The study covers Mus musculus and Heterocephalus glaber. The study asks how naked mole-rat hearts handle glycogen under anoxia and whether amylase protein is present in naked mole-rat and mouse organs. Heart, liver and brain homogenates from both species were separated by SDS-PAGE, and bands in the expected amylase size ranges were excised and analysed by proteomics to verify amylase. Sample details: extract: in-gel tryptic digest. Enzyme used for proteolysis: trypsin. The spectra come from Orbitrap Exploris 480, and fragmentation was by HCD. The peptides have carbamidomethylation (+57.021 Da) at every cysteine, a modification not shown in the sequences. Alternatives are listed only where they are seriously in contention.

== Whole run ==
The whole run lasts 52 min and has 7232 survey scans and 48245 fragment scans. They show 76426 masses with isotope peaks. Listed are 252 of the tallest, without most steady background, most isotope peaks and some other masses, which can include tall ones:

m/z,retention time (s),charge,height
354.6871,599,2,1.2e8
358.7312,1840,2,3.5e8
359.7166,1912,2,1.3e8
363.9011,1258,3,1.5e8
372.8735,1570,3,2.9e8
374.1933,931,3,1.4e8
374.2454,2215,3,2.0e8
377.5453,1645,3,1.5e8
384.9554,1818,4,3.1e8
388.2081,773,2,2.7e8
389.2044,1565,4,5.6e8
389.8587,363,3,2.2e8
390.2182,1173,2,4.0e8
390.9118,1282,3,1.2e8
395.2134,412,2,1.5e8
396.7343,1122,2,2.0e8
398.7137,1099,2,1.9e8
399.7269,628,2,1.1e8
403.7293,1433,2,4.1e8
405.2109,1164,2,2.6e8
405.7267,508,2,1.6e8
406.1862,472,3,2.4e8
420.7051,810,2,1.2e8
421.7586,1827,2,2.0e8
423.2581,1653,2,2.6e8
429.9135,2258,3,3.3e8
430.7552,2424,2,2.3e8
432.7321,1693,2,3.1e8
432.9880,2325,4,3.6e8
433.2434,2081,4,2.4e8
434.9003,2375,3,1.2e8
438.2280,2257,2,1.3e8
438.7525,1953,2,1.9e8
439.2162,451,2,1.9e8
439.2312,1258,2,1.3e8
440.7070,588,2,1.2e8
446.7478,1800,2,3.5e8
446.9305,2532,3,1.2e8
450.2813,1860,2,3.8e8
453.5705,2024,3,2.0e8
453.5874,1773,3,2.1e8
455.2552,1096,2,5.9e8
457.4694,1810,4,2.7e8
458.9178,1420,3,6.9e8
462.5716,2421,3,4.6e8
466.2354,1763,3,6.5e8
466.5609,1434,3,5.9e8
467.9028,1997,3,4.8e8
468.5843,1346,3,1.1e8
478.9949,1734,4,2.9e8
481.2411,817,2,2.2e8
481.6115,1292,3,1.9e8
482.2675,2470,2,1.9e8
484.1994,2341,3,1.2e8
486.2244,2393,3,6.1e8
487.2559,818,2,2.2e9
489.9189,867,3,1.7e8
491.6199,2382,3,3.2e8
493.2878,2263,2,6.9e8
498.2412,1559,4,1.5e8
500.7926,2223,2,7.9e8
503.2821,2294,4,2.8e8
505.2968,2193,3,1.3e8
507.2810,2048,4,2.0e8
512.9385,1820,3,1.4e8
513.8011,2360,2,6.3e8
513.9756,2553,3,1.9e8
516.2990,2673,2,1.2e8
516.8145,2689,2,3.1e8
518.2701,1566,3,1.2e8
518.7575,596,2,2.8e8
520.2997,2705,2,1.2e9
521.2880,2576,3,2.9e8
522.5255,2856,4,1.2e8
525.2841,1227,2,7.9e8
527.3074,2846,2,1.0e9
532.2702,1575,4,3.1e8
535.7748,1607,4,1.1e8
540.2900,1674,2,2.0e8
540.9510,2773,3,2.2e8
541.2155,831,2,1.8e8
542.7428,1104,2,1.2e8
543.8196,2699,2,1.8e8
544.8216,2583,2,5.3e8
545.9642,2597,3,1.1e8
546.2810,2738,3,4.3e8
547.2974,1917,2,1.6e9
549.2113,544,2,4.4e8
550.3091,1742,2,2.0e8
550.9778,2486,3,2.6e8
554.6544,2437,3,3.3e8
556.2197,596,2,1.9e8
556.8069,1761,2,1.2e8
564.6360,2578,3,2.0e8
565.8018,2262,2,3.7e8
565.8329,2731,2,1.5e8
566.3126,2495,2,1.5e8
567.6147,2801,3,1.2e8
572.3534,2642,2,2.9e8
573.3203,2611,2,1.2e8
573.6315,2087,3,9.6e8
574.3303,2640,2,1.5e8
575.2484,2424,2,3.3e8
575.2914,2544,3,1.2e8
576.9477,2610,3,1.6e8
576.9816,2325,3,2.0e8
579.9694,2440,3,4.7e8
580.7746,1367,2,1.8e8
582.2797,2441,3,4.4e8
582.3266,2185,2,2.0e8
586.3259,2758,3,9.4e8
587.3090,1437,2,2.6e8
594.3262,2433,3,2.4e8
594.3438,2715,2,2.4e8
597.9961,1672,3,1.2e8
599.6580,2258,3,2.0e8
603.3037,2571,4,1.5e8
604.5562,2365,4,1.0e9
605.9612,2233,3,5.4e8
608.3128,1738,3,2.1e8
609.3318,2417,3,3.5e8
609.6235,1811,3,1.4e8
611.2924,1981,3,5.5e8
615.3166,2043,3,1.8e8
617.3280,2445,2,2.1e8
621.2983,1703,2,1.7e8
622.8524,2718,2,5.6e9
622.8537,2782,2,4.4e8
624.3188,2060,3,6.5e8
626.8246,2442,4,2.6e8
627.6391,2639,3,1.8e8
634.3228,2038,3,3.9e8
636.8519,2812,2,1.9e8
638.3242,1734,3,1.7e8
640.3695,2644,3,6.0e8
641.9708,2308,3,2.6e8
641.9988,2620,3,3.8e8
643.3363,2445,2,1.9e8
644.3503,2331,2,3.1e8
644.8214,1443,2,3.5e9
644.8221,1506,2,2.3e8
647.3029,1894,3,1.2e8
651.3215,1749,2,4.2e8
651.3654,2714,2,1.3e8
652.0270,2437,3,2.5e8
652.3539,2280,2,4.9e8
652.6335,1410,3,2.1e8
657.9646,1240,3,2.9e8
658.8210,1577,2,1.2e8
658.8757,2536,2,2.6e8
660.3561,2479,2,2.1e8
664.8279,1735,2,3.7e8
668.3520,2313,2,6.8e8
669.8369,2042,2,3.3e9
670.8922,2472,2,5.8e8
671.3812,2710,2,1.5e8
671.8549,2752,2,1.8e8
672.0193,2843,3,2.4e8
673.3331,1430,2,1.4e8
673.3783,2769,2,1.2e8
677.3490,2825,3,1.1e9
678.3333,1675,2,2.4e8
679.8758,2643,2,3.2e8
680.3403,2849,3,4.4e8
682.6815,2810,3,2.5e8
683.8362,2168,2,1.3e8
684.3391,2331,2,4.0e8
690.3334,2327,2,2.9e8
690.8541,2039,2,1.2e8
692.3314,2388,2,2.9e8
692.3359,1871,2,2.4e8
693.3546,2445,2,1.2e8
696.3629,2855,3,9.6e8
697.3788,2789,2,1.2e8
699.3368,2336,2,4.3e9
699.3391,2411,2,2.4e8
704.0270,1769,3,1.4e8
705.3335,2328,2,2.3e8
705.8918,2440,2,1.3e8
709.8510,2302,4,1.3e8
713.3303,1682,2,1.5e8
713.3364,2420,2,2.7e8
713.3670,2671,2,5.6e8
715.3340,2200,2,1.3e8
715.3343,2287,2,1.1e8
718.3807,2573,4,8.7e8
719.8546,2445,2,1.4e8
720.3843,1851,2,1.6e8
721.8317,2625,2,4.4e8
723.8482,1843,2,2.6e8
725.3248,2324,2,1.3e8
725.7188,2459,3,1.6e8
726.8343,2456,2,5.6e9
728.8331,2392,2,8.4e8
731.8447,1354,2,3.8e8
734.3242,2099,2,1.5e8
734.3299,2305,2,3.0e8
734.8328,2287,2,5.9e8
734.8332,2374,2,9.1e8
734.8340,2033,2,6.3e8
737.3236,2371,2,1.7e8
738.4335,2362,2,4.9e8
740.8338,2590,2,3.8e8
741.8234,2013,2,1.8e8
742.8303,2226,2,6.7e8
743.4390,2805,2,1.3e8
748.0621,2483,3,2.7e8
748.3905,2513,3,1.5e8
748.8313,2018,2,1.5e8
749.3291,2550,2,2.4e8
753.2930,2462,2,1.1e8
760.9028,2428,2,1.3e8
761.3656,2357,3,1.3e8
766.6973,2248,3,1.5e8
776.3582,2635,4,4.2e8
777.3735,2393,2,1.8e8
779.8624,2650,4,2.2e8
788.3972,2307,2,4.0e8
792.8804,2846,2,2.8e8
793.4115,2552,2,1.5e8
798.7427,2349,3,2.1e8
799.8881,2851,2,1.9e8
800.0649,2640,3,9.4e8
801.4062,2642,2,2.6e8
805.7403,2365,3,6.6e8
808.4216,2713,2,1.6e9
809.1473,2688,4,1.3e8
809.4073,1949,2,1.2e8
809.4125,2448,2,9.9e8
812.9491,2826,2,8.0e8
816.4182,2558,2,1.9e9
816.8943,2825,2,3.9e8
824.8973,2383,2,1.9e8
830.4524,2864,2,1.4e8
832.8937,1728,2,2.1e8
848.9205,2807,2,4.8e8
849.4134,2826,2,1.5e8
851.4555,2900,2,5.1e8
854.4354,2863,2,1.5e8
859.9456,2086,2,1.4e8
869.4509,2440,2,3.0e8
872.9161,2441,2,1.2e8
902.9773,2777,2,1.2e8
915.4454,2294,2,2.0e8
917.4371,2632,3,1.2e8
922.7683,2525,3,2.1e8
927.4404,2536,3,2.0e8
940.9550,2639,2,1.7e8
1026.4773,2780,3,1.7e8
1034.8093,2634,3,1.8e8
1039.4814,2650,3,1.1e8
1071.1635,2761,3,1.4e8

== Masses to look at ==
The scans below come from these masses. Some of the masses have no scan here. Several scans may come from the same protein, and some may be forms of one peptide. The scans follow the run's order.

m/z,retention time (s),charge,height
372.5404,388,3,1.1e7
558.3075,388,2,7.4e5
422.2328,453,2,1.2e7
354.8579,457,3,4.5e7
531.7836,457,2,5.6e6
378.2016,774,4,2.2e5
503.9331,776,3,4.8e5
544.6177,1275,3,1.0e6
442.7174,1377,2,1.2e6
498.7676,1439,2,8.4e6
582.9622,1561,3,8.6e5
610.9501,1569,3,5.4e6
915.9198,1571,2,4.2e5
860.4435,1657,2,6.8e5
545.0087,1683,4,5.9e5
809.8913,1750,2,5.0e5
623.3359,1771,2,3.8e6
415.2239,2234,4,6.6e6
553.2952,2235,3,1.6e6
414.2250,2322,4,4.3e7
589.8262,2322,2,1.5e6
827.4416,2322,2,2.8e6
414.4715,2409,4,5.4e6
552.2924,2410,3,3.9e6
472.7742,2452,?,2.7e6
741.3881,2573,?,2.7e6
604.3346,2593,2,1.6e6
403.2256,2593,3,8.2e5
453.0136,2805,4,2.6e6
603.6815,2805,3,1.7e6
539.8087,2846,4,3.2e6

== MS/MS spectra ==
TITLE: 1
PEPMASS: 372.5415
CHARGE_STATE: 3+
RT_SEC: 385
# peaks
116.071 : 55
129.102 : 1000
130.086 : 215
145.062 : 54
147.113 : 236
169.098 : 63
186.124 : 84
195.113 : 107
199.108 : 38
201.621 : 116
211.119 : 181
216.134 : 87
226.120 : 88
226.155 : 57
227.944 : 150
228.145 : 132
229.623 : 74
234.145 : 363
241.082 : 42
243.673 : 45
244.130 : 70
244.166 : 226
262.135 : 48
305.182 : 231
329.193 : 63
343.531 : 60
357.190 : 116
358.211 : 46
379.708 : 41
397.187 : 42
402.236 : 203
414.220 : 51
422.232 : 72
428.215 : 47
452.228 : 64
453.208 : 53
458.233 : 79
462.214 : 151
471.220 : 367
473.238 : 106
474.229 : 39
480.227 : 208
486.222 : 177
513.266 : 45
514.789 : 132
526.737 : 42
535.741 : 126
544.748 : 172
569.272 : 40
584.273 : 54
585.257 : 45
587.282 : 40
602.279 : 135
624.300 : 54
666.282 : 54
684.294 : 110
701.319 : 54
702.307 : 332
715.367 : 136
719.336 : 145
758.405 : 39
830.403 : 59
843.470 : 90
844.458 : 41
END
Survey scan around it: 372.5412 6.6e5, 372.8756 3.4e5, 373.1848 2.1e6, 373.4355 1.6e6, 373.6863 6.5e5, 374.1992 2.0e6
Best candidate: SGKKLEDNPK
Match confidence: very strong, 99%
Protein: Elongation factor 1-alpha 2 (Eef1a2, P62631, Mus musculus)
Peak annotations:
- y1-H2O, 129.10
- y1-NH3, 130.09
- b2, 145.06
- y1, 147.11
- y2-H2O, 226.16
- y2, 244.17
- y9+++, 343.53
- y3, 358.21
- b7++, 379.71
- y7++, 422.23
- b8-NH3++, 428.22
- y4, 473.24
- y9++, 514.79
- y5-H2O, 584.27
- y5-NH3, 585.26
- y5, 602.28
- y6, 715.37
- b7, 758.41
- y7, 843.47

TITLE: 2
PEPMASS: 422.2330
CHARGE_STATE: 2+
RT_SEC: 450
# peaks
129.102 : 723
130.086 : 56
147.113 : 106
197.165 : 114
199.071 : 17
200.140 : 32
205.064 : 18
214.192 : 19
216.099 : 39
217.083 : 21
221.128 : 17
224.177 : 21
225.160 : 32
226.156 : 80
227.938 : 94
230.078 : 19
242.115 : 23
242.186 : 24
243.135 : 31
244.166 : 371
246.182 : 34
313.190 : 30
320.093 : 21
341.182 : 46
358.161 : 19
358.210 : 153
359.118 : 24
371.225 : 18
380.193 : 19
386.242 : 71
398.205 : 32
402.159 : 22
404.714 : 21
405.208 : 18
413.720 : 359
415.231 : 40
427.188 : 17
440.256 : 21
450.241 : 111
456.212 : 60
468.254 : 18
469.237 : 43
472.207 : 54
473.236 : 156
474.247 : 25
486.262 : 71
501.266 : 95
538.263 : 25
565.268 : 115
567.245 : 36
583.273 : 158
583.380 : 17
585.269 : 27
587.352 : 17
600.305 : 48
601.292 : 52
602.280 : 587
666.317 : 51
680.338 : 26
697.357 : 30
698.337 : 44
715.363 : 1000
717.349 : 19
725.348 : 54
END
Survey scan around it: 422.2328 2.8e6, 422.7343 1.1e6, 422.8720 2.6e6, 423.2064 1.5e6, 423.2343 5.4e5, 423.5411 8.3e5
Relative to scan 1, the neutral mass is about 272.15 Da lighter. Shared peaks include that scan's y1, y2, y3, y4, y5 and y6. Moved by the same mass: that scan's b7 to 486.26 (b4 here).
Best candidate: KLEDNPK
Match confidence: very strong, 99%
Protein: Elongation factor 1-alpha 2 (Eef1a2, P62631, Mus musculus)
Peak annotations:
- y1-H2O, 129.10
- y1-NH3, 130.09
- y1, 147.11
- a2, 214.19
- b2-H2O, 224.18
- b2-NH3, 225.16
- y2-H2O, 226.16
- internal-DN, 230.08
- b2, 242.19
- internal-LE, 243.14
- y2, 244.17
- y3-NH3, 341.18
- internal-LED, 358.16
- y3, 358.21
- internal-EDN, 359.12
- b3, 371.23
- precursor-NH3++, 413.72
- y4-NH3, 456.21
- b4-NH3, 469.24
- internal-LEDN, 472.21
- y4, 473.24
- b4, 486.26
- b5-NH3, 583.27
- b5, 600.31
- y5, 602.28
- b6, 697.36
- y6-NH3, 698.34
- y6, 715.36
Apparently also in the isolation window: AKTNADTDGM(ox)VK (3+, m/z 422.87): b2 200.14, y2 246.18, b4 415.23, y4 450.24, y5 565.27, b6 601.29, y6 666.32

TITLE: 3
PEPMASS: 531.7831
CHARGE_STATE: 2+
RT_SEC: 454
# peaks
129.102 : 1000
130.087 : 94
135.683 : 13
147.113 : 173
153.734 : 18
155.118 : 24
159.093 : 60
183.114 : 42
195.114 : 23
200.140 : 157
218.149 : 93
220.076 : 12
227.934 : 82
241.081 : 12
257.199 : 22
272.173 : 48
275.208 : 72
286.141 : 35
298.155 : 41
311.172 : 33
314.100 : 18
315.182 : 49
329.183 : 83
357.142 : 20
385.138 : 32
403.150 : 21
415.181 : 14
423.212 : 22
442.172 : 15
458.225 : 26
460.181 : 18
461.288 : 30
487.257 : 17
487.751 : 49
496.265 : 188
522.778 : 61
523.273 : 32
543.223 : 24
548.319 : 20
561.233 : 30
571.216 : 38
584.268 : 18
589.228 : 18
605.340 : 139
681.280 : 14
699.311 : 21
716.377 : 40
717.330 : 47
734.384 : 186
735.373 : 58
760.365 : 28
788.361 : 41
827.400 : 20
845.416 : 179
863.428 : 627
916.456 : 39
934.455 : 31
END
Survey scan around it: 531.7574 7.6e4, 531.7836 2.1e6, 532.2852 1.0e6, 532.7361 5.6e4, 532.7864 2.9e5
Best candidate: AKEEGSWKK
Match confidence: very strong, 99%
Protein: Sodium/potassium-transporting ATPase subunit beta-1 (Atp1b1, P14094, Mus musculus)
Peak annotations:
- y1-H2O, 129.10
- y1-NH3, 130.09
- y1, 147.11
- Imm-W, 159.09
- b2-NH3, 183.11
- b2, 200.14
- y2-H2O, 257.20
- y2, 275.21
- b3-H2O, 311.17
- internal-WK, 315.18
- b3, 329.18
- internal-EEGS, 403.15
- y7-H2O++, 423.21
- b4, 458.23
- internal-EGSW, 460.18
- y3, 461.29
- y8-H2O++, 487.26
- y8-NH3++, 487.75
- y8++, 496.27
- precursor-H2O++, 522.78
- precursor-NH3++, 523.27
- y4, 548.32
- b6-H2O, 584.27
- y5, 605.34
- y6-H2O, 716.38
- y6, 734.38
- a7, 760.37
- b7, 788.36
- y7-H2O, 845.42
- y7, 863.43
- b8, 916.46

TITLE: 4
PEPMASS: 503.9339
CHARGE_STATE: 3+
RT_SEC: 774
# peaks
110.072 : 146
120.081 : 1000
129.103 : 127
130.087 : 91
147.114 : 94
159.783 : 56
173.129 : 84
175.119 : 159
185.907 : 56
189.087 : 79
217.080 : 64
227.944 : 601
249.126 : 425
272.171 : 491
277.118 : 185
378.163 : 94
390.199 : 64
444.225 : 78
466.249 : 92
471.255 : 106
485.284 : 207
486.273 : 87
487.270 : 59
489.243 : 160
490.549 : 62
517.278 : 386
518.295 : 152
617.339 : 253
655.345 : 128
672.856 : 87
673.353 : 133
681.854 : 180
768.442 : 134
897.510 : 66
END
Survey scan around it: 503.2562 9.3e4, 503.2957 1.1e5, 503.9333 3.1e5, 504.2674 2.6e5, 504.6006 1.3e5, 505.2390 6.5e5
Best candidate: FETVHQIHKQDK
Match confidence: very strong, 99%
Protein: 55 kDa erythrocyte membrane protein (Mpp1, P70290, Mus musculus)
Peak annotations:
- Imm-H, 110.07
- Imm-F, 120.08
- y1-H2O, 129.10
- y1-NH3, 130.09
- y1, 147.11
- a2, 249.13
- b2, 277.12
- b3, 378.16
- y3, 390.20
- y8++, 517.28
- y4, 518.30
- y10++, 617.34
- y5, 655.35
- y11-H2O++, 672.86
- y11-NH3++, 673.35
- y11++, 681.85
- y6, 768.44

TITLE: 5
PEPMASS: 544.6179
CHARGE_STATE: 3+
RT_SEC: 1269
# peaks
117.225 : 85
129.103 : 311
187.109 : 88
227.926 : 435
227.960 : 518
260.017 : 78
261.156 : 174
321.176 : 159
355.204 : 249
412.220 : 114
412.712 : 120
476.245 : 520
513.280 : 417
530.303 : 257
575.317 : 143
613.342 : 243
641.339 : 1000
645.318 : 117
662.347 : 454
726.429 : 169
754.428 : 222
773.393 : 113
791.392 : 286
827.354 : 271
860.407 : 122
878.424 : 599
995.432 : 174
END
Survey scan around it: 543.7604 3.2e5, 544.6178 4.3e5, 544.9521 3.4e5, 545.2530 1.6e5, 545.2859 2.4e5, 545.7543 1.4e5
Best candidate: LRENQLSESVSQNK
Match confidence: very strong, 99%
Protein: RUN domain-containing protein 3B (Rundc3b, Q6PDC0, Mus musculus)
Peak annotations:
- y1-H2O, 129.10
- internal-SV, 187.11
- y2, 261.16
- b5++, 321.18
- y4, 476.25
- b4, 513.28
- y5, 575.32
- a5, 613.34
- b5, 641.34
- y6-NH3, 645.32
- y6, 662.35
- a6, 726.43
- b6, 754.43
- y7, 791.39
- y8-H2O, 860.41
- y8, 878.42

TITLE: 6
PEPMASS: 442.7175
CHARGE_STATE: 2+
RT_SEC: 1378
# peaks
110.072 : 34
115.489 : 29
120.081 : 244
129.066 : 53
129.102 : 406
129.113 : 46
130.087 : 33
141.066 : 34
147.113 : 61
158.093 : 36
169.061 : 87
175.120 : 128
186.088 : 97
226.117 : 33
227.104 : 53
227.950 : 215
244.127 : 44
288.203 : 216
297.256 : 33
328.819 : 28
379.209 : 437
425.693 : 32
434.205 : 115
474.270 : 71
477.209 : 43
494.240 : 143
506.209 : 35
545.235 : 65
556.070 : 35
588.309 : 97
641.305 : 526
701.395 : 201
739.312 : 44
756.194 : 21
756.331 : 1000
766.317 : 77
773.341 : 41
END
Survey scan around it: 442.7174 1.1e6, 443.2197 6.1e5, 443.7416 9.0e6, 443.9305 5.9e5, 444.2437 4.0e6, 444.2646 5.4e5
Best candidate: KDFDGFR
Match confidence: very strong, 99%
Protein: UTP--glucose-1-phosphate uridylyltransferase (UGP2, A0A0P6J406, Heterocephalus glaber)
Peak annotations:
- Imm-F, 120.08
- Imm-R, 129.11
- y1-NH3, 158.09
- y1, 175.12
- b2-H2O, 226.12
- b2-NH3, 227.10
- b2, 244.13
- y3, 379.21
- precursor-NH3++, 434.21
- y4-NH3, 477.21
- y4, 494.24
- b5-H2O, 545.24
- y5, 641.31
- y6-NH3, 739.31
- y6, 756.33

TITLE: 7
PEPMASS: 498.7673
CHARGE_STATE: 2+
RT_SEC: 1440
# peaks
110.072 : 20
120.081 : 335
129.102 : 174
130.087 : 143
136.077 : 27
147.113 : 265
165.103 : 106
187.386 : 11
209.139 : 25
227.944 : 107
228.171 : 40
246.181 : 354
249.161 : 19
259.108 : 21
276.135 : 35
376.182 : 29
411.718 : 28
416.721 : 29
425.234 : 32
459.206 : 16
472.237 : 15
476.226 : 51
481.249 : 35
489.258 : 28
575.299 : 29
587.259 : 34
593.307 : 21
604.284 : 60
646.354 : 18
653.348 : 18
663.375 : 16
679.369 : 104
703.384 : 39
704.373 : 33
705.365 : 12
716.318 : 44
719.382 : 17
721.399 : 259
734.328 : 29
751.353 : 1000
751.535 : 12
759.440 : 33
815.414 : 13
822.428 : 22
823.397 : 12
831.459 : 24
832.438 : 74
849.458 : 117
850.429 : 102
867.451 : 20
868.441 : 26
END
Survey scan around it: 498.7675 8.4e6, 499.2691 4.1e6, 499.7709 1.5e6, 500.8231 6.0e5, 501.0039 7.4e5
Best candidate: FQGRFDVK
Match confidence: very strong, 99%
Protein: Sodium/potassium-transporting ATPase subunit beta-1 (Atp1b1, P14094, Mus musculus)
Peak annotations:
- Imm-F, 120.08
- y1-H2O, 129.10
- y1-NH3, 130.09
- y1, 147.11
- y2-H2O, 228.17
- y2, 246.18
- b2-NH3, 259.11
- b2, 276.14
- b6++, 376.18
- y7-NH3++, 416.72
- y7++, 425.23
- internal-GRFD, 476.23
- b4, 489.26
- y6-H2O, 703.38
- y6-NH3, 704.37
- y6, 721.40
- b6-NH3, 734.33
- b6, 751.35
- a7, 822.43
- y7-NH3, 832.44
- y7, 849.46
- b7, 850.43

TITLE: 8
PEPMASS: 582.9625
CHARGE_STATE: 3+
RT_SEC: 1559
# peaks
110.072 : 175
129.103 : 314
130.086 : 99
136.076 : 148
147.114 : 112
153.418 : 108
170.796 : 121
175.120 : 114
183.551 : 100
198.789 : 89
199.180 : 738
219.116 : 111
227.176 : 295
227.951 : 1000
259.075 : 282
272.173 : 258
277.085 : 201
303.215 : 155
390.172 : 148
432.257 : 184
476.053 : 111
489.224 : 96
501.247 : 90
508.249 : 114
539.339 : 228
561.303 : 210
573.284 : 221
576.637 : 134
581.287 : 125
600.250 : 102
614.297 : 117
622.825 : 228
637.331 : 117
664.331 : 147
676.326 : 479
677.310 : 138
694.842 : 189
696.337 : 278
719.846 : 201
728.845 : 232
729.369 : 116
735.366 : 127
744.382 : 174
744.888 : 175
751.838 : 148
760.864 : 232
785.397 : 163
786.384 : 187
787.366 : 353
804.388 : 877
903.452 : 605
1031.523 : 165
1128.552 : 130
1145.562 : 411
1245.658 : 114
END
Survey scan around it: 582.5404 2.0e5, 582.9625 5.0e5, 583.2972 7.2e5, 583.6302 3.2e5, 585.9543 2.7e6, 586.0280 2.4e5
Best candidate: ILEM(ox)VNQVQDEERK
Match confidence: very strong, 99%
Protein: Endonuclease domain-containing 1 protein (GW7_18065, G5C2B3, Heterocephalus glaber)
Peak annotations:
- y1-H2O, 129.10
- y1-NH3, 130.09
- y1, 147.11
- a2, 199.18
- b2, 227.18
- internal-EM(ox)-H2O, 259.08
- internal-EM(ox), 277.09
- y2, 303.22
- internal-LEM(ox), 390.17
- y3, 432.26
- y4, 561.30
- y9++, 573.28
- y10-NH3++, 614.30
- y10++, 622.83
- y5, 676.33
- y11++, 696.34
- y12++, 760.86
- y6-H2O, 786.38
- y6-NH3, 787.37
- y6, 804.39
- y7, 903.45
- y8, 1031.52
- y9, 1145.56

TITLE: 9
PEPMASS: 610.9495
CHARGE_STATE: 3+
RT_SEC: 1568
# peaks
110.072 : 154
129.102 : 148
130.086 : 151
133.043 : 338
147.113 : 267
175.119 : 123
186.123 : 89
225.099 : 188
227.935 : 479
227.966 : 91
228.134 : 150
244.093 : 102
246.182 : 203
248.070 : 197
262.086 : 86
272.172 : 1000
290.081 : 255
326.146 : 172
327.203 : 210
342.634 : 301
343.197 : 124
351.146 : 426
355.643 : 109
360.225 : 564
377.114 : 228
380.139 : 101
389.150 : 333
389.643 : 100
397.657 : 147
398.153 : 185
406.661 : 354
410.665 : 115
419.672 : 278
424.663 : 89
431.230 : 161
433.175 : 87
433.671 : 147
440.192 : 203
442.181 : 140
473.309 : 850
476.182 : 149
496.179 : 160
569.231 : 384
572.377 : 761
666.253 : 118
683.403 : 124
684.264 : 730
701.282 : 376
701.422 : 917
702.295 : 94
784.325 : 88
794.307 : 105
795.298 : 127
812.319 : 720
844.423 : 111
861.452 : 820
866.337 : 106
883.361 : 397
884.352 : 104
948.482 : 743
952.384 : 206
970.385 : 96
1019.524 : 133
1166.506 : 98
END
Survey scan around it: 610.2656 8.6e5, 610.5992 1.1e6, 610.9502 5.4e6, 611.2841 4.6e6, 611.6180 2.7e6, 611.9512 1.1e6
Best candidate: STHNEDQASCEVLNVK
Match confidence: very strong, 99%
Protein: Protein phosphatase 1H (PPM1H, A0A0P6JD57, Heterocephalus glaber)
Peak annotations:
- Imm-H, 110.07
- y1-H2O, 129.10
- y1-NH3, 130.09
- Imm-C(cam), 133.04
- y1, 147.11
- internal-LN, 228.13
- internal-NE, 244.09
- y2, 246.18
- internal-SC, 248.07
- internal-CE-CO, 262.09
- internal-CE, 290.08
- b3, 326.15
- internal-VLN, 327.20
- b6++, 342.63
- y3-NH3, 343.20
- y3, 360.23
- internal-SCE, 377.11
- internal-CEV, 389.15
- b7-H2O++, 397.66
- b7-NH3++, 398.15
- b7++, 406.66
- y7++, 431.23
- b8-H2O++, 433.18
- b8-NH3++, 433.67
- b4, 440.19
- b8++, 442.18
- y4, 473.31
- internal-SCEV, 476.18
- internal-HNED, 496.18
- b5, 569.23
- y5, 572.38
- b6-H2O, 666.25
- y6-H2O, 683.40
- b6, 684.26
- y6, 701.42
- b14-H2O++, 784.33
- b7-H2O, 794.31
- b7-NH3, 795.30
- b7, 812.32
- y7-NH3, 844.42
- y7, 861.45
- b8-NH3, 866.34
- b8, 883.36
- y8, 948.48
- b9-H2O, 952.38
- b9, 970.39
- y9, 1019.52

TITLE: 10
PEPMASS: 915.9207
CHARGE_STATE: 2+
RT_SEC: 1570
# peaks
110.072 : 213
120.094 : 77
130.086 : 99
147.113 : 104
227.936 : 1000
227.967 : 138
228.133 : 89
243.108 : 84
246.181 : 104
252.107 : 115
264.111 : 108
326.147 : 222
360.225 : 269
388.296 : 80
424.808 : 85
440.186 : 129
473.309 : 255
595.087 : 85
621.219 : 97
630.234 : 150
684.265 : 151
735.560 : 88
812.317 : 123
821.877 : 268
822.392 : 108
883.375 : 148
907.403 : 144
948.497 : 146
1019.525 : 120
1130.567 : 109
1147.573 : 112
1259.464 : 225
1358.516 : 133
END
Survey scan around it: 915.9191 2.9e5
Same neutral mass as scan 9, at another charge and at about the same time. Shared peaks include scan 9's b6, b7, y1, y2, y3, y4, y8 and y9.
Best candidate: STHNEDQASCEVLNVK
Match confidence: very strong, 99%
Protein: Protein phosphatase 1H (PPM1H, A0A0P6JD57, Heterocephalus glaber)
Peak annotations:
- Imm-H, 110.07
- y1-NH3, 130.09
- y1, 147.11
- internal-LN, 228.13
- y2, 246.18
- internal-HN, 252.11
- b3, 326.15
- y3, 360.23
- b4, 440.19
- y4, 473.31
- b11-H2O++, 621.22
- b11++, 630.23
- b6, 684.27
- b7, 812.32
- y14++, 821.88
- precursor-NH3++, 907.40
- y8, 948.50
- y9, 1019.53
- y10-NH3, 1130.57
- y10, 1147.57
- b11, 1259.46
- b12, 1358.52

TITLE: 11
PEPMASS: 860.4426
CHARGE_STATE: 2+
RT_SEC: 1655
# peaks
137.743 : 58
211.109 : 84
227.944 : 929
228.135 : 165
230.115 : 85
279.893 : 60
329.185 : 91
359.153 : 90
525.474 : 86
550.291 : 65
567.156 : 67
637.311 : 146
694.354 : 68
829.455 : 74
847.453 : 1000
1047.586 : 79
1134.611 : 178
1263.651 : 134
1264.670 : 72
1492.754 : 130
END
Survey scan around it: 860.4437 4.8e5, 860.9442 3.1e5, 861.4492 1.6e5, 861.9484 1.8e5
Best candidate: VQTQESSIPLSSTQSK
Match confidence: very strong, 99%
Protein: Endonuclease domain-containing 1 protein (GW7_18065, G5C2B3, Heterocephalus glaber)
Peak annotations:
- b2-NH3, 211.11
- b2, 228.14
- internal-QT, 230.12
- b3, 329.19
- y5, 550.29
- y6, 637.31
- y8-H2O, 829.46
- y8, 847.45
- y10, 1047.59
- y11, 1134.61
- y12, 1263.65
- y14, 1492.75

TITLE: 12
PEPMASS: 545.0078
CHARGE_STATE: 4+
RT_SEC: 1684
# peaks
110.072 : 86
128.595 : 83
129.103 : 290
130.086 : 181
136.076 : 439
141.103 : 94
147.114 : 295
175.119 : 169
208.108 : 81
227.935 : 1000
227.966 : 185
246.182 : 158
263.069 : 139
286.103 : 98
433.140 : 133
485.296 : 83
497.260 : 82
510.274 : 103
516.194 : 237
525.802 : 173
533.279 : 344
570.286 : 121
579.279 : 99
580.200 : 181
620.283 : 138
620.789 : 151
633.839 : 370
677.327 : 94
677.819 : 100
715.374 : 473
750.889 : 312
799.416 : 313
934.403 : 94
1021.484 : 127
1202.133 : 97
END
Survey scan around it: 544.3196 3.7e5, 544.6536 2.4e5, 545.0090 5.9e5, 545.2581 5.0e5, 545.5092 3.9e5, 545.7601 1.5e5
Best candidate: M(ox)DSTEPAYSEKRYDEIVK
Match confidence: very strong, 99%
Protein: Elongation factor 1-alpha 2 (Eef1a2, P62631, Mus musculus)
Peak annotations:
- y1-H2O, 129.10
- y1-NH3, 130.09
- Imm-Y, 136.08
- y1, 147.11
- y2, 246.18
- b2, 263.07
- b3-CH4SO, 286.10
- b4-H2O, 433.14
- b5-CH4SO, 516.19
- y8++, 525.80
- y13+++, 533.28
- b5, 580.20
- y10++, 633.84
- y17+++, 677.33
- y11++, 715.37
- y12++, 750.89
- y13++, 799.42

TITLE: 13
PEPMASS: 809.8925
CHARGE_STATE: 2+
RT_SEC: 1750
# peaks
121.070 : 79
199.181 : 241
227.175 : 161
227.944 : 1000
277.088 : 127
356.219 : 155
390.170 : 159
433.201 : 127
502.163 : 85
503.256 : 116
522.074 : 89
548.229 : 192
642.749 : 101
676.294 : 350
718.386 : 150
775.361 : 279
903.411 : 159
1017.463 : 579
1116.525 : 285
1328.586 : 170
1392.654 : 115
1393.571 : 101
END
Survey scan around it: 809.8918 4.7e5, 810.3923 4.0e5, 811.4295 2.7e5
Against scan 8, the neutral mass is about 128.10 Da lighter. Recurring here: scan 8's b2. Shifted by that mass: scan 8's y4 to 433.20 (y3 here), y5 to 548.23 (y4 here), y6 to 676.29 (y5 here), y7 to 775.36 (y6 here), y8 to 903.41 (y7 here).
Best candidate: ILEM(ox)VNQVQDEER
Match confidence: very strong, 99%
Protein: Endonuclease domain-containing 1 protein (GW7_18065, G5C2B3, Heterocephalus glaber)
Peak annotations:
- a2, 199.18
- b2, 227.18
- b3, 356.22
- internal-LEM(ox), 390.17
- y3, 433.20
- b4, 503.26
- y4, 548.23
- y5, 676.29
- y6, 775.36
- y7, 903.41
- y8, 1017.46
- y9, 1116.53

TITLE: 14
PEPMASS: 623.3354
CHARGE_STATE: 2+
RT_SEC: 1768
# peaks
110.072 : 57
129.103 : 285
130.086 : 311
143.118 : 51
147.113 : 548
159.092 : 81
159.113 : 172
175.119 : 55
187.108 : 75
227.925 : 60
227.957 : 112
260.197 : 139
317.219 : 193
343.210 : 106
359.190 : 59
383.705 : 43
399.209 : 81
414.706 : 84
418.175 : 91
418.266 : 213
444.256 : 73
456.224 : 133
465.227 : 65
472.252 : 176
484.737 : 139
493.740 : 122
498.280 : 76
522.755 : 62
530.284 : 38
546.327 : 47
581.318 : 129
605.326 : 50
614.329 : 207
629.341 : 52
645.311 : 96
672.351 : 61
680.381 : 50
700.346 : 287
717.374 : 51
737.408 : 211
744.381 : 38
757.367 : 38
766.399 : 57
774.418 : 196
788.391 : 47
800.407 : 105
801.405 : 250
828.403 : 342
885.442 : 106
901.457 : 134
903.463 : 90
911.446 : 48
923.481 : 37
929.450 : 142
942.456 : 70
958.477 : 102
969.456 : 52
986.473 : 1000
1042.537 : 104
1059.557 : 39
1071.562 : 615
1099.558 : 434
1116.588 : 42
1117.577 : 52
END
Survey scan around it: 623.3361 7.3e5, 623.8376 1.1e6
Best candidate: VSERPACVSLK
Match confidence: weak, 50%
Protein: Breast cancer type 2 susceptibility protein homolog (Brca2, A0AAX6PL14, Heterocephalus glaber), if the peptide is right
Peak annotations:
- y1-H2O, 129.10
- y1-NH3, 130.09
- y1, 147.11
- a2, 159.11
- b2, 187.11
- y2, 260.20
- internal-ACVS, 418.18
- a4, 444.26
- b4, 472.25
- b9-H2O++, 484.74
- b9++, 493.74
- y9++, 530.28
- precursor-H2O++, 614.33
- y7, 774.42
- a9, 958.48
- b9-NH3, 969.46
- b9, 986.47
- y9-NH3, 1042.54
- y9, 1059.56
- a10, 1071.56
- b10, 1099.56

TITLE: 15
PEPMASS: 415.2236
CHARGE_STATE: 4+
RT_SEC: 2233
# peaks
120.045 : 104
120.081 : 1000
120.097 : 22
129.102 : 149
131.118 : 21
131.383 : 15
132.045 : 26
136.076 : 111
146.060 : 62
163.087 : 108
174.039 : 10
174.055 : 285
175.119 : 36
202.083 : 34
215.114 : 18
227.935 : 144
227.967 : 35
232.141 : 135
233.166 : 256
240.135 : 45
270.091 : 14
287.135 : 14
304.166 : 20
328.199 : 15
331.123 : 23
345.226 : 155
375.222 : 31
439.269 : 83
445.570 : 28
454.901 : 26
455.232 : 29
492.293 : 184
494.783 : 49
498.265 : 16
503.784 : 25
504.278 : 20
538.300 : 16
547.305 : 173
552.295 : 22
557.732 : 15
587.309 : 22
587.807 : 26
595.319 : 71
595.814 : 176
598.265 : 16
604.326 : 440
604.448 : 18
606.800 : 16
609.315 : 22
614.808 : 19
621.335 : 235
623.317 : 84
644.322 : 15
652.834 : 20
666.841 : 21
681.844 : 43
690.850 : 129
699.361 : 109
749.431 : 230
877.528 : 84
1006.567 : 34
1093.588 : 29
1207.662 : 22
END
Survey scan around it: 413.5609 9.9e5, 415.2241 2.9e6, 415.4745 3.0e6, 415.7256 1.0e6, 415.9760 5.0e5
Best candidate: FIW(kyn)NSEKKEFLGR
Match confidence: strong, 90%
Protein: Sodium/potassium-transporting ATPase subunit beta-1 (Atp1b1, P14094, Mus musculus)
Peak annotations:
- Imm-F, 120.08
- y1, 175.12
- internal-NS, 202.08
- y2-NH3, 215.11
- y2, 232.14
- a2, 233.17
- internal-IW(kyn), 304.17
- y3-NH3, 328.20
- internal-NSE, 331.12
- y3, 345.23
- y6++, 375.22
- y7++, 439.27
- b7++, 455.23
- y4, 492.29
- y8-H2O++, 494.78
- y8++, 503.78
- y12+++, 504.28
- y9-H2O++, 538.30
- y9++, 547.31
- y10-H2O++, 595.32
- y10-NH3++, 595.81
- y10++, 604.33
- y5, 621.34
- y11-NH3++, 690.85
- y11++, 699.36
- y6, 749.43
- y7, 877.53
- y8, 1006.57
- y9, 1093.59
- y10, 1207.66

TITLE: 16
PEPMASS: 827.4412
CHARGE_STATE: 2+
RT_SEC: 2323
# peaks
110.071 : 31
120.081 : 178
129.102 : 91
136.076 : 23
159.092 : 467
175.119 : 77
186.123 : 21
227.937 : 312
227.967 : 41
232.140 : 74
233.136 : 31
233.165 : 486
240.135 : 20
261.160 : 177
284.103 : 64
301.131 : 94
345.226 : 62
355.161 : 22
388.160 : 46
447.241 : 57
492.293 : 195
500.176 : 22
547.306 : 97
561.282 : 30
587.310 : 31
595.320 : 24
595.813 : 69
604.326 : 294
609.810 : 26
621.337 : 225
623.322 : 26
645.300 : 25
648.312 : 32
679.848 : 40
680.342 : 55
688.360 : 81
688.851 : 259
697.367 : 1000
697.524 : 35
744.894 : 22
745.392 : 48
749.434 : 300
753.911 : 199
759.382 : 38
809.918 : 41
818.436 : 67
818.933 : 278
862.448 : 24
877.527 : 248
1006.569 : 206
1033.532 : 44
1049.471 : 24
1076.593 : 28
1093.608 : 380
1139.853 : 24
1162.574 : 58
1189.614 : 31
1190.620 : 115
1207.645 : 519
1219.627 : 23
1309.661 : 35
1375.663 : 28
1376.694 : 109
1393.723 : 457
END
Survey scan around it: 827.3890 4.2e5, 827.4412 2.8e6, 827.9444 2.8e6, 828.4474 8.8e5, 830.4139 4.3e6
Compared with scan 15, the neutral mass is about 4.00 Da lighter. Recurring here: scan 15's y5, y6, y7, y8, y9, y9++, y10 and y10++. Moved by the same mass, divided by the ion's charge: scan 15's y11++ to 697.37.
Best candidate: FIWNSEKKEFLGR
Match confidence: very strong, 99%
Protein: Sodium/potassium-transporting ATPase subunit beta-1 (Atp1b1, P14094, Mus musculus)
Peak annotations:
- Imm-F, 120.08
- Imm-W, 159.09
- y1, 175.12
- y2, 232.14
- a2, 233.17
- b2, 261.16
- internal-WN, 301.13
- y3, 345.23
- internal-WNS, 388.16
- b3, 447.24
- y4, 492.29
- y9++, 547.31
- b4, 561.28
- y10-H2O++, 595.32
- y10-NH3++, 595.81
- y10++, 604.33
- y5, 621.34
- b5, 648.31
- y11-H2O++, 688.36
- y11-NH3++, 688.85
- y11++, 697.37
- y12-NH3++, 745.39
- y6, 749.43
- y12++, 753.91
- precursor-H2O++, 818.44
- precursor-NH3++, 818.93
- y7, 877.53
- y8, 1006.57
- y9, 1093.61
- y10-NH3, 1190.62
- y10, 1207.65
- b10, 1309.66
- y11-NH3, 1376.69
- y11, 1393.72

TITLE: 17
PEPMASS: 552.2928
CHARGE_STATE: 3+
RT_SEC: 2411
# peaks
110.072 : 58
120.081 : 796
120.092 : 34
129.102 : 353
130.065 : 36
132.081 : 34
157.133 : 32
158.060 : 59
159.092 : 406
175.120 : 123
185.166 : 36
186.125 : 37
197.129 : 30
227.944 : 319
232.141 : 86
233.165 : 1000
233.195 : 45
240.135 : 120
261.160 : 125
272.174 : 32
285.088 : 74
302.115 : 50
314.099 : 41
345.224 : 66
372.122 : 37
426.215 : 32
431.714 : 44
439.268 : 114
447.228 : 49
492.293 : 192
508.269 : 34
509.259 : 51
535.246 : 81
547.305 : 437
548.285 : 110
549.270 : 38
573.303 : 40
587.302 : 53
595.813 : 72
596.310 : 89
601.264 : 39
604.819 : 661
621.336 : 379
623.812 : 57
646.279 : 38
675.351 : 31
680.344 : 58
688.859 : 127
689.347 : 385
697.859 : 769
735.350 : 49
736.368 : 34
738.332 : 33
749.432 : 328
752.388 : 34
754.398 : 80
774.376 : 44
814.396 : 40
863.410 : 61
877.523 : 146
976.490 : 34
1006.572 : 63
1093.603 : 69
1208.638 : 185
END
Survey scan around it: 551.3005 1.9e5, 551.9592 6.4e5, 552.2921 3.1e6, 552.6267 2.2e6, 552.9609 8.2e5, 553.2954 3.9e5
Compared with scan 16, this peptide measures about 0.99 Da heavier. The peaks in common include scan 16's y3, y4, y5, y6, y7, y8, y9 and y9++. Moved by the same mass, divided by the ion's charge: scan 16's y10 to 1208.64, y10++ to 604.82, y11++ to 697.86, y12++ to 754.40.
Best candidate: FIWN(deam)SEKKEFLGR
Match confidence: very strong, 99%
Protein: Sodium/potassium-transporting ATPase subunit beta-1 (Atp1b1, P14094, Mus musculus)
Peak annotations:
- Imm-F, 120.08
- Imm-W, 159.09
- y1, 175.12
- y2, 232.14
- a2, 233.17
- b2, 261.16
- internal-WN(deam), 302.12
- y3, 345.22
- y7++, 439.27
- internal-EFLG, 447.23
- y4, 492.29
- b8-NH3++, 509.26
- y9++, 547.31
- y10-H2O++, 595.81
- y10-NH3++, 596.31
- y10++, 604.82
- y5, 621.34
- y11-H2O++, 688.86
- y11-NH3++, 689.35
- y11++, 697.86
- y6, 749.43
- y12++, 754.40
- y7, 877.52
- y8, 1006.57
- y9, 1093.60
- y10, 1208.64

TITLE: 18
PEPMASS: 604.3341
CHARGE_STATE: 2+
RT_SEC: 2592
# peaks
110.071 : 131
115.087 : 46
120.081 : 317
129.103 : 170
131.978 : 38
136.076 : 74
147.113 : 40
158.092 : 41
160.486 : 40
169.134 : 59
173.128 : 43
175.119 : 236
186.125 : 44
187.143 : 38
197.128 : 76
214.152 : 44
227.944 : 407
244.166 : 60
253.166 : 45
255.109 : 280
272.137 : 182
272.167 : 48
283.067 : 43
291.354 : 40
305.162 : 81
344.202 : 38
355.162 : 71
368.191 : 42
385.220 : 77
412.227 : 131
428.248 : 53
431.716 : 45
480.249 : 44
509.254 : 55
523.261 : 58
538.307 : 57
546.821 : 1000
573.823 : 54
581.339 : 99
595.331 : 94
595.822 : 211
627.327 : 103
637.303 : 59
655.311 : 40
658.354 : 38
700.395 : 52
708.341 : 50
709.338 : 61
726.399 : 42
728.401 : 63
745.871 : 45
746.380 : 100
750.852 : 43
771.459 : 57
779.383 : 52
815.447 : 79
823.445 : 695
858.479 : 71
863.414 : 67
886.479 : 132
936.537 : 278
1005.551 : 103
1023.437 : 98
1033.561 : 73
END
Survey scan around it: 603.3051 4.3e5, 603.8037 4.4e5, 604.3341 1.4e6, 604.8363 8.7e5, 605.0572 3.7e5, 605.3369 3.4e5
Best candidate: DRIPVFSAFR
Match confidence: very strong, 99%
Protein: Endonuclease domain-containing 1 protein (GW7_18065, G5C2B3, Heterocephalus glaber)
Peak annotations:
- Imm-F, 120.08
- y1-NH3, 158.09
- internal-PV-CO, 169.13
- y1, 175.12
- internal-PV, 197.13
- b2-NH3, 255.11
- b2, 272.14
- y2-NH3, 305.16
- b3-NH3, 368.19
- b3, 385.22
- y7++, 412.23
- y4, 480.25
- y9-NH3++, 538.31
- y9++, 546.82
- b5, 581.34
- precursor-H2O++, 595.33
- precursor-NH3++, 595.82
- y5, 627.33
- y6, 726.40
- b6, 728.40
- b7, 815.45
- y7, 823.45
- a8, 858.48
- b8, 886.48
- y8, 936.54
- a9, 1005.55
- b9, 1033.56

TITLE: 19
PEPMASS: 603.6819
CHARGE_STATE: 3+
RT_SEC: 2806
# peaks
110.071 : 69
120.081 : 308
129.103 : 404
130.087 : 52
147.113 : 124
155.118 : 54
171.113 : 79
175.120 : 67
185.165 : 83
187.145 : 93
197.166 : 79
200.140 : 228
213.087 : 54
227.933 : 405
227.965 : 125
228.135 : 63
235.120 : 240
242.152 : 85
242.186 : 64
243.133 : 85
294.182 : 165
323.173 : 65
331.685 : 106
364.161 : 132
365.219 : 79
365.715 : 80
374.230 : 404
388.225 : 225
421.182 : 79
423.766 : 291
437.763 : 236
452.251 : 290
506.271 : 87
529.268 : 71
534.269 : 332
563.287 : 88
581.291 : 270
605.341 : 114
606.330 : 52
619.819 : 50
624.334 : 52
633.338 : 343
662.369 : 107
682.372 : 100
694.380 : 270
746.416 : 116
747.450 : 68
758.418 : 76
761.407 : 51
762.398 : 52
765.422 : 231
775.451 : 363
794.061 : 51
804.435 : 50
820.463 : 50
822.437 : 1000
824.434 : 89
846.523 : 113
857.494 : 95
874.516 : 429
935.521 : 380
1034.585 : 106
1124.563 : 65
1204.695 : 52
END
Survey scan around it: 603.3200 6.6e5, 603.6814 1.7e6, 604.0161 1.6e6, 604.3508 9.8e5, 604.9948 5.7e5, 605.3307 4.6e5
Best candidate: KIPHEGLVIGALESAFK
Match confidence: very strong, 99%
Protein: Protein phosphatase 1H (PPM1H, A0A0P6JD57, Heterocephalus glaber)
Peak annotations:
- Imm-H, 110.07
- Imm-F, 120.08
- y1-H2O, 129.10
- y1-NH3, 130.09
- y1, 147.11
- internal-GL, 171.11
- internal-PH, 235.12
- internal-IGA, 242.15
- b2, 242.19
- internal-LE, 243.13
- y2, 294.18
- b6-NH3++, 323.17
- b6++, 331.69
- internal-PHE, 364.16
- y3, 365.22
- b7++, 388.23
- internal-PHEG, 421.18
- b8++, 437.76
- y4, 452.25
- internal-PHEGL, 534.27
- y5-H2O, 563.29
- y5, 581.29
- b5, 605.34
- internal-PHEGLV, 633.34
- b6, 662.37
- y6, 694.38
- a7, 747.45
- y7, 765.42
- b7, 775.45
- y8-H2O, 804.44
- y8, 822.44
- a8, 846.52
- b8-NH3, 857.49
- b8, 874.52
- y9, 935.52
- y10, 1034.59
- y12, 1204.70

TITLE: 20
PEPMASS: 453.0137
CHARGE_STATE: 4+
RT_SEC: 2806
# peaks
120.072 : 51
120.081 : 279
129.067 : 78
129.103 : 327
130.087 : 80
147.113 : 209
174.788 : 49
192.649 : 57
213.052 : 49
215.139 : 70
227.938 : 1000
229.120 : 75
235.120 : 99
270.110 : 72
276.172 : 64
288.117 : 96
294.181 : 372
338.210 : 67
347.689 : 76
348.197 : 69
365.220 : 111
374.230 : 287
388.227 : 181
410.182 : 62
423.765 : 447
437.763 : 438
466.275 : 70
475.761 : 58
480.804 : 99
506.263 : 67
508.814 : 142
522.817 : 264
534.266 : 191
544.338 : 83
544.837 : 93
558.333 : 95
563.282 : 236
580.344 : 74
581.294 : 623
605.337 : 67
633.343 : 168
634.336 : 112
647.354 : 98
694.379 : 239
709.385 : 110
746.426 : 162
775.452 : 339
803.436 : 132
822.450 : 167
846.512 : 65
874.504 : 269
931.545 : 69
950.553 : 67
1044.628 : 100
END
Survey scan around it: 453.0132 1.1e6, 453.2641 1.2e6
Same neutral mass as scan 19, at another charge and at about the same time. Shared peaks include that scan's b8, b8++, y1, y2, y3, y5, y6 and y8.
Best candidate: KIPHEGLVIGALESAFK
Match confidence: very strong, 99%
Protein: Protein phosphatase 1H (PPM1H, A0A0P6JD57, Heterocephalus glaber)
Peak annotations:
- Imm-F, 120.08
- internal-GA, 129.07
- y1-H2O, 129.10
- y1-NH3, 130.09
- y1, 147.11
- internal-PH, 235.12
- internal-ESA-H2O, 270.11
- y2-H2O, 276.17
- internal-ESA, 288.12
- y2, 294.18
- y6++, 347.69
- y3-NH3, 348.20
- y3, 365.22
- b7++, 388.23
- b8++, 437.76
- b10++, 522.82
- internal-PHEGL, 534.27
- b11++, 558.33
- y5-H2O, 563.28
- y5, 581.29
- b5, 605.34
- y6, 694.38
- b7, 775.45
- y8, 822.45
- b8, 874.50
- b10, 1044.63

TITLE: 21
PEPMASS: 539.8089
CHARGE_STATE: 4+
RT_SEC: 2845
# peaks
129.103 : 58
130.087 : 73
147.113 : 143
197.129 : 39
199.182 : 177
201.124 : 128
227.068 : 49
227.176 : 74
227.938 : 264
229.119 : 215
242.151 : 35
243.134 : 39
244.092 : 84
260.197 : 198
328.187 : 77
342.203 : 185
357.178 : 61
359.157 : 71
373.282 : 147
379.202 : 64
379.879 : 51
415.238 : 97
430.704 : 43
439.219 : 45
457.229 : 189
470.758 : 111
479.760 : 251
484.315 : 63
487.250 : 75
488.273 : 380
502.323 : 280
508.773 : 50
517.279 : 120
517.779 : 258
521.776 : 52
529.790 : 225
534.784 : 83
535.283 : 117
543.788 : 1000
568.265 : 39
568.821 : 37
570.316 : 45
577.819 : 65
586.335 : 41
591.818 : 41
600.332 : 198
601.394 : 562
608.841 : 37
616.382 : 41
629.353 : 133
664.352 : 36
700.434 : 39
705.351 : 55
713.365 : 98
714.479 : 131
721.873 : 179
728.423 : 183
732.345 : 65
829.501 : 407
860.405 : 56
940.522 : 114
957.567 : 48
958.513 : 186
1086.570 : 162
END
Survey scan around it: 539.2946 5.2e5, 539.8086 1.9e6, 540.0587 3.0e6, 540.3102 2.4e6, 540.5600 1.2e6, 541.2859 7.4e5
Best candidate: LLQHHVTEQLQDIVEILK
Match confidence: very strong, 99%
Protein: Protein phosphatase 1H (PPM1H, A0A0P6JD57, Heterocephalus glaber)
Peak annotations:
- y1-H2O, 129.10
- y1-NH3, 130.09
- y1, 147.11
- a2, 199.18
- internal-VT, 201.12
- b2, 227.18
- internal-DI, 229.12
- internal-LQ, 242.15
- internal-EI, 243.13
- internal-QD, 244.09
- y2, 260.20
- internal-DIV, 328.19
- internal-IVE, 342.20
- internal-LQD, 357.18
- internal-TEQ, 359.16
- y3, 373.28
- b7++, 415.24
- internal-DIVE, 457.23
- b8-H2O++, 470.76
- b8++, 479.76
- y4-H2O, 484.32
- y4, 502.32
- b9-H2O++, 534.78
- b9++, 543.79
- b10-NH3++, 591.82
- b10++, 600.33
- y5, 601.39
- b5, 629.35
- b12-NH3++, 713.37
- y6, 714.48
- b12++, 721.87
- b6, 728.42
- y7, 829.50
- y8, 957.57
- b8, 958.51
- b9, 1086.57

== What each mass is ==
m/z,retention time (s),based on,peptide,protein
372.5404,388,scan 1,SGKKLEDNPK,Eef1a2
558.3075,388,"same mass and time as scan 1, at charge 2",SGKKLEDNPK,Eef1a2
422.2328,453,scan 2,KLEDNPK,Eef1a2
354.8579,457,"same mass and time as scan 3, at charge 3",AKEEGSWKK,Atp1b1
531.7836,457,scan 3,AKEEGSWKK,Atp1b1
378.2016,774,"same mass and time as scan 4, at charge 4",FETVHQIHKQDK,Mpp1
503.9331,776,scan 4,FETVHQIHKQDK,Mpp1
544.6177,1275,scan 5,LRENQLSESVSQNK,Rundc3b
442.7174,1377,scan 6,KDFDGFR,UGP2
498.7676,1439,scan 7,FQGRFDVK,Atp1b1
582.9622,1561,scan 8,ILEM(ox)VNQVQDEERK,Endonuclease domain-containing 1 protein (G5C2B3)
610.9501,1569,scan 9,STHNEDQASCEVLNVK,PPM1H
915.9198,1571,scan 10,STHNEDQASCEVLNVK,PPM1H
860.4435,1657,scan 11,VQTQESSIPLSSTQSK,Endonuclease domain-containing 1 protein (G5C2B3)
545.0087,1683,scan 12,M(ox)DSTEPAYSEKRYDEIVK,Eef1a2
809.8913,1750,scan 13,ILEM(ox)VNQVQDEER,Endonuclease domain-containing 1 protein (G5C2B3)
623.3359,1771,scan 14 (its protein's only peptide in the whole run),VSERPACVSLK (only a guess),"Brca2, if the peptide is right (rests on one peptide)"
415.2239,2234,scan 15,FIW(kyn)NSEKKEFLGR,Atp1b1
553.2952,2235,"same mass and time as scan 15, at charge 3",FIW(kyn)NSEKKEFLGR,Atp1b1
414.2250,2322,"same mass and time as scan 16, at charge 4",FIWNSEKKEFLGR,Atp1b1
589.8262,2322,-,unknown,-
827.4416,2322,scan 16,FIWNSEKKEFLGR,Atp1b1
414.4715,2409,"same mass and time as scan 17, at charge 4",FIWN(deam)SEKKEFLGR,Atp1b1
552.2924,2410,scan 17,FIWN(deam)SEKKEFLGR,Atp1b1
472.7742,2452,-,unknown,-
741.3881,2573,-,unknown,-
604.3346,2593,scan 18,DRIPVFSAFR,Endonuclease domain-containing 1 protein (G5C2B3)
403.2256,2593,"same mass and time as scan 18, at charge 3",DRIPVFSAFR,Endonuclease domain-containing 1 protein (G5C2B3)
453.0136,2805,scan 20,KIPHEGLVIGALESAFK,PPM1H
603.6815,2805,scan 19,KIPHEGLVIGALESAFK,PPM1H
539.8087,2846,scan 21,LLQHHVTEQLQDIVEILK,PPM1H

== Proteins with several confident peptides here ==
- Scans 1, 2 and 12: 3 peptides of Elongation factor 1-alpha 2 (Eef1a2, P62631, Mus musculus). These scans cover residues 155-172 and 383-392 of its 463 residues.
- Scans 3, 7, 15, 16 and 17: 3 peptides of Sodium/potassium-transporting ATPase subunit beta-1 (Atp1b1, P14094, Mus musculus). These scans cover residues 6-27 and 292-299 of its 304 residues.
- Scans 8, 11, 13 and 18: 4 peptides of Endonuclease domain-containing 1 protein (GW7_18065, G5C2B3, Heterocephalus glaber). These scans cover residues 73-82 and 283-312 of its 501 residues.
- Scans 9, 10, 19, 20 and 21: 3 peptides of Protein phosphatase 1H (PPM1H, A0A0P6JD57, Heterocephalus glaber). These scans cover residues 89-104, 164-181 and 233-249 of its 513 residues.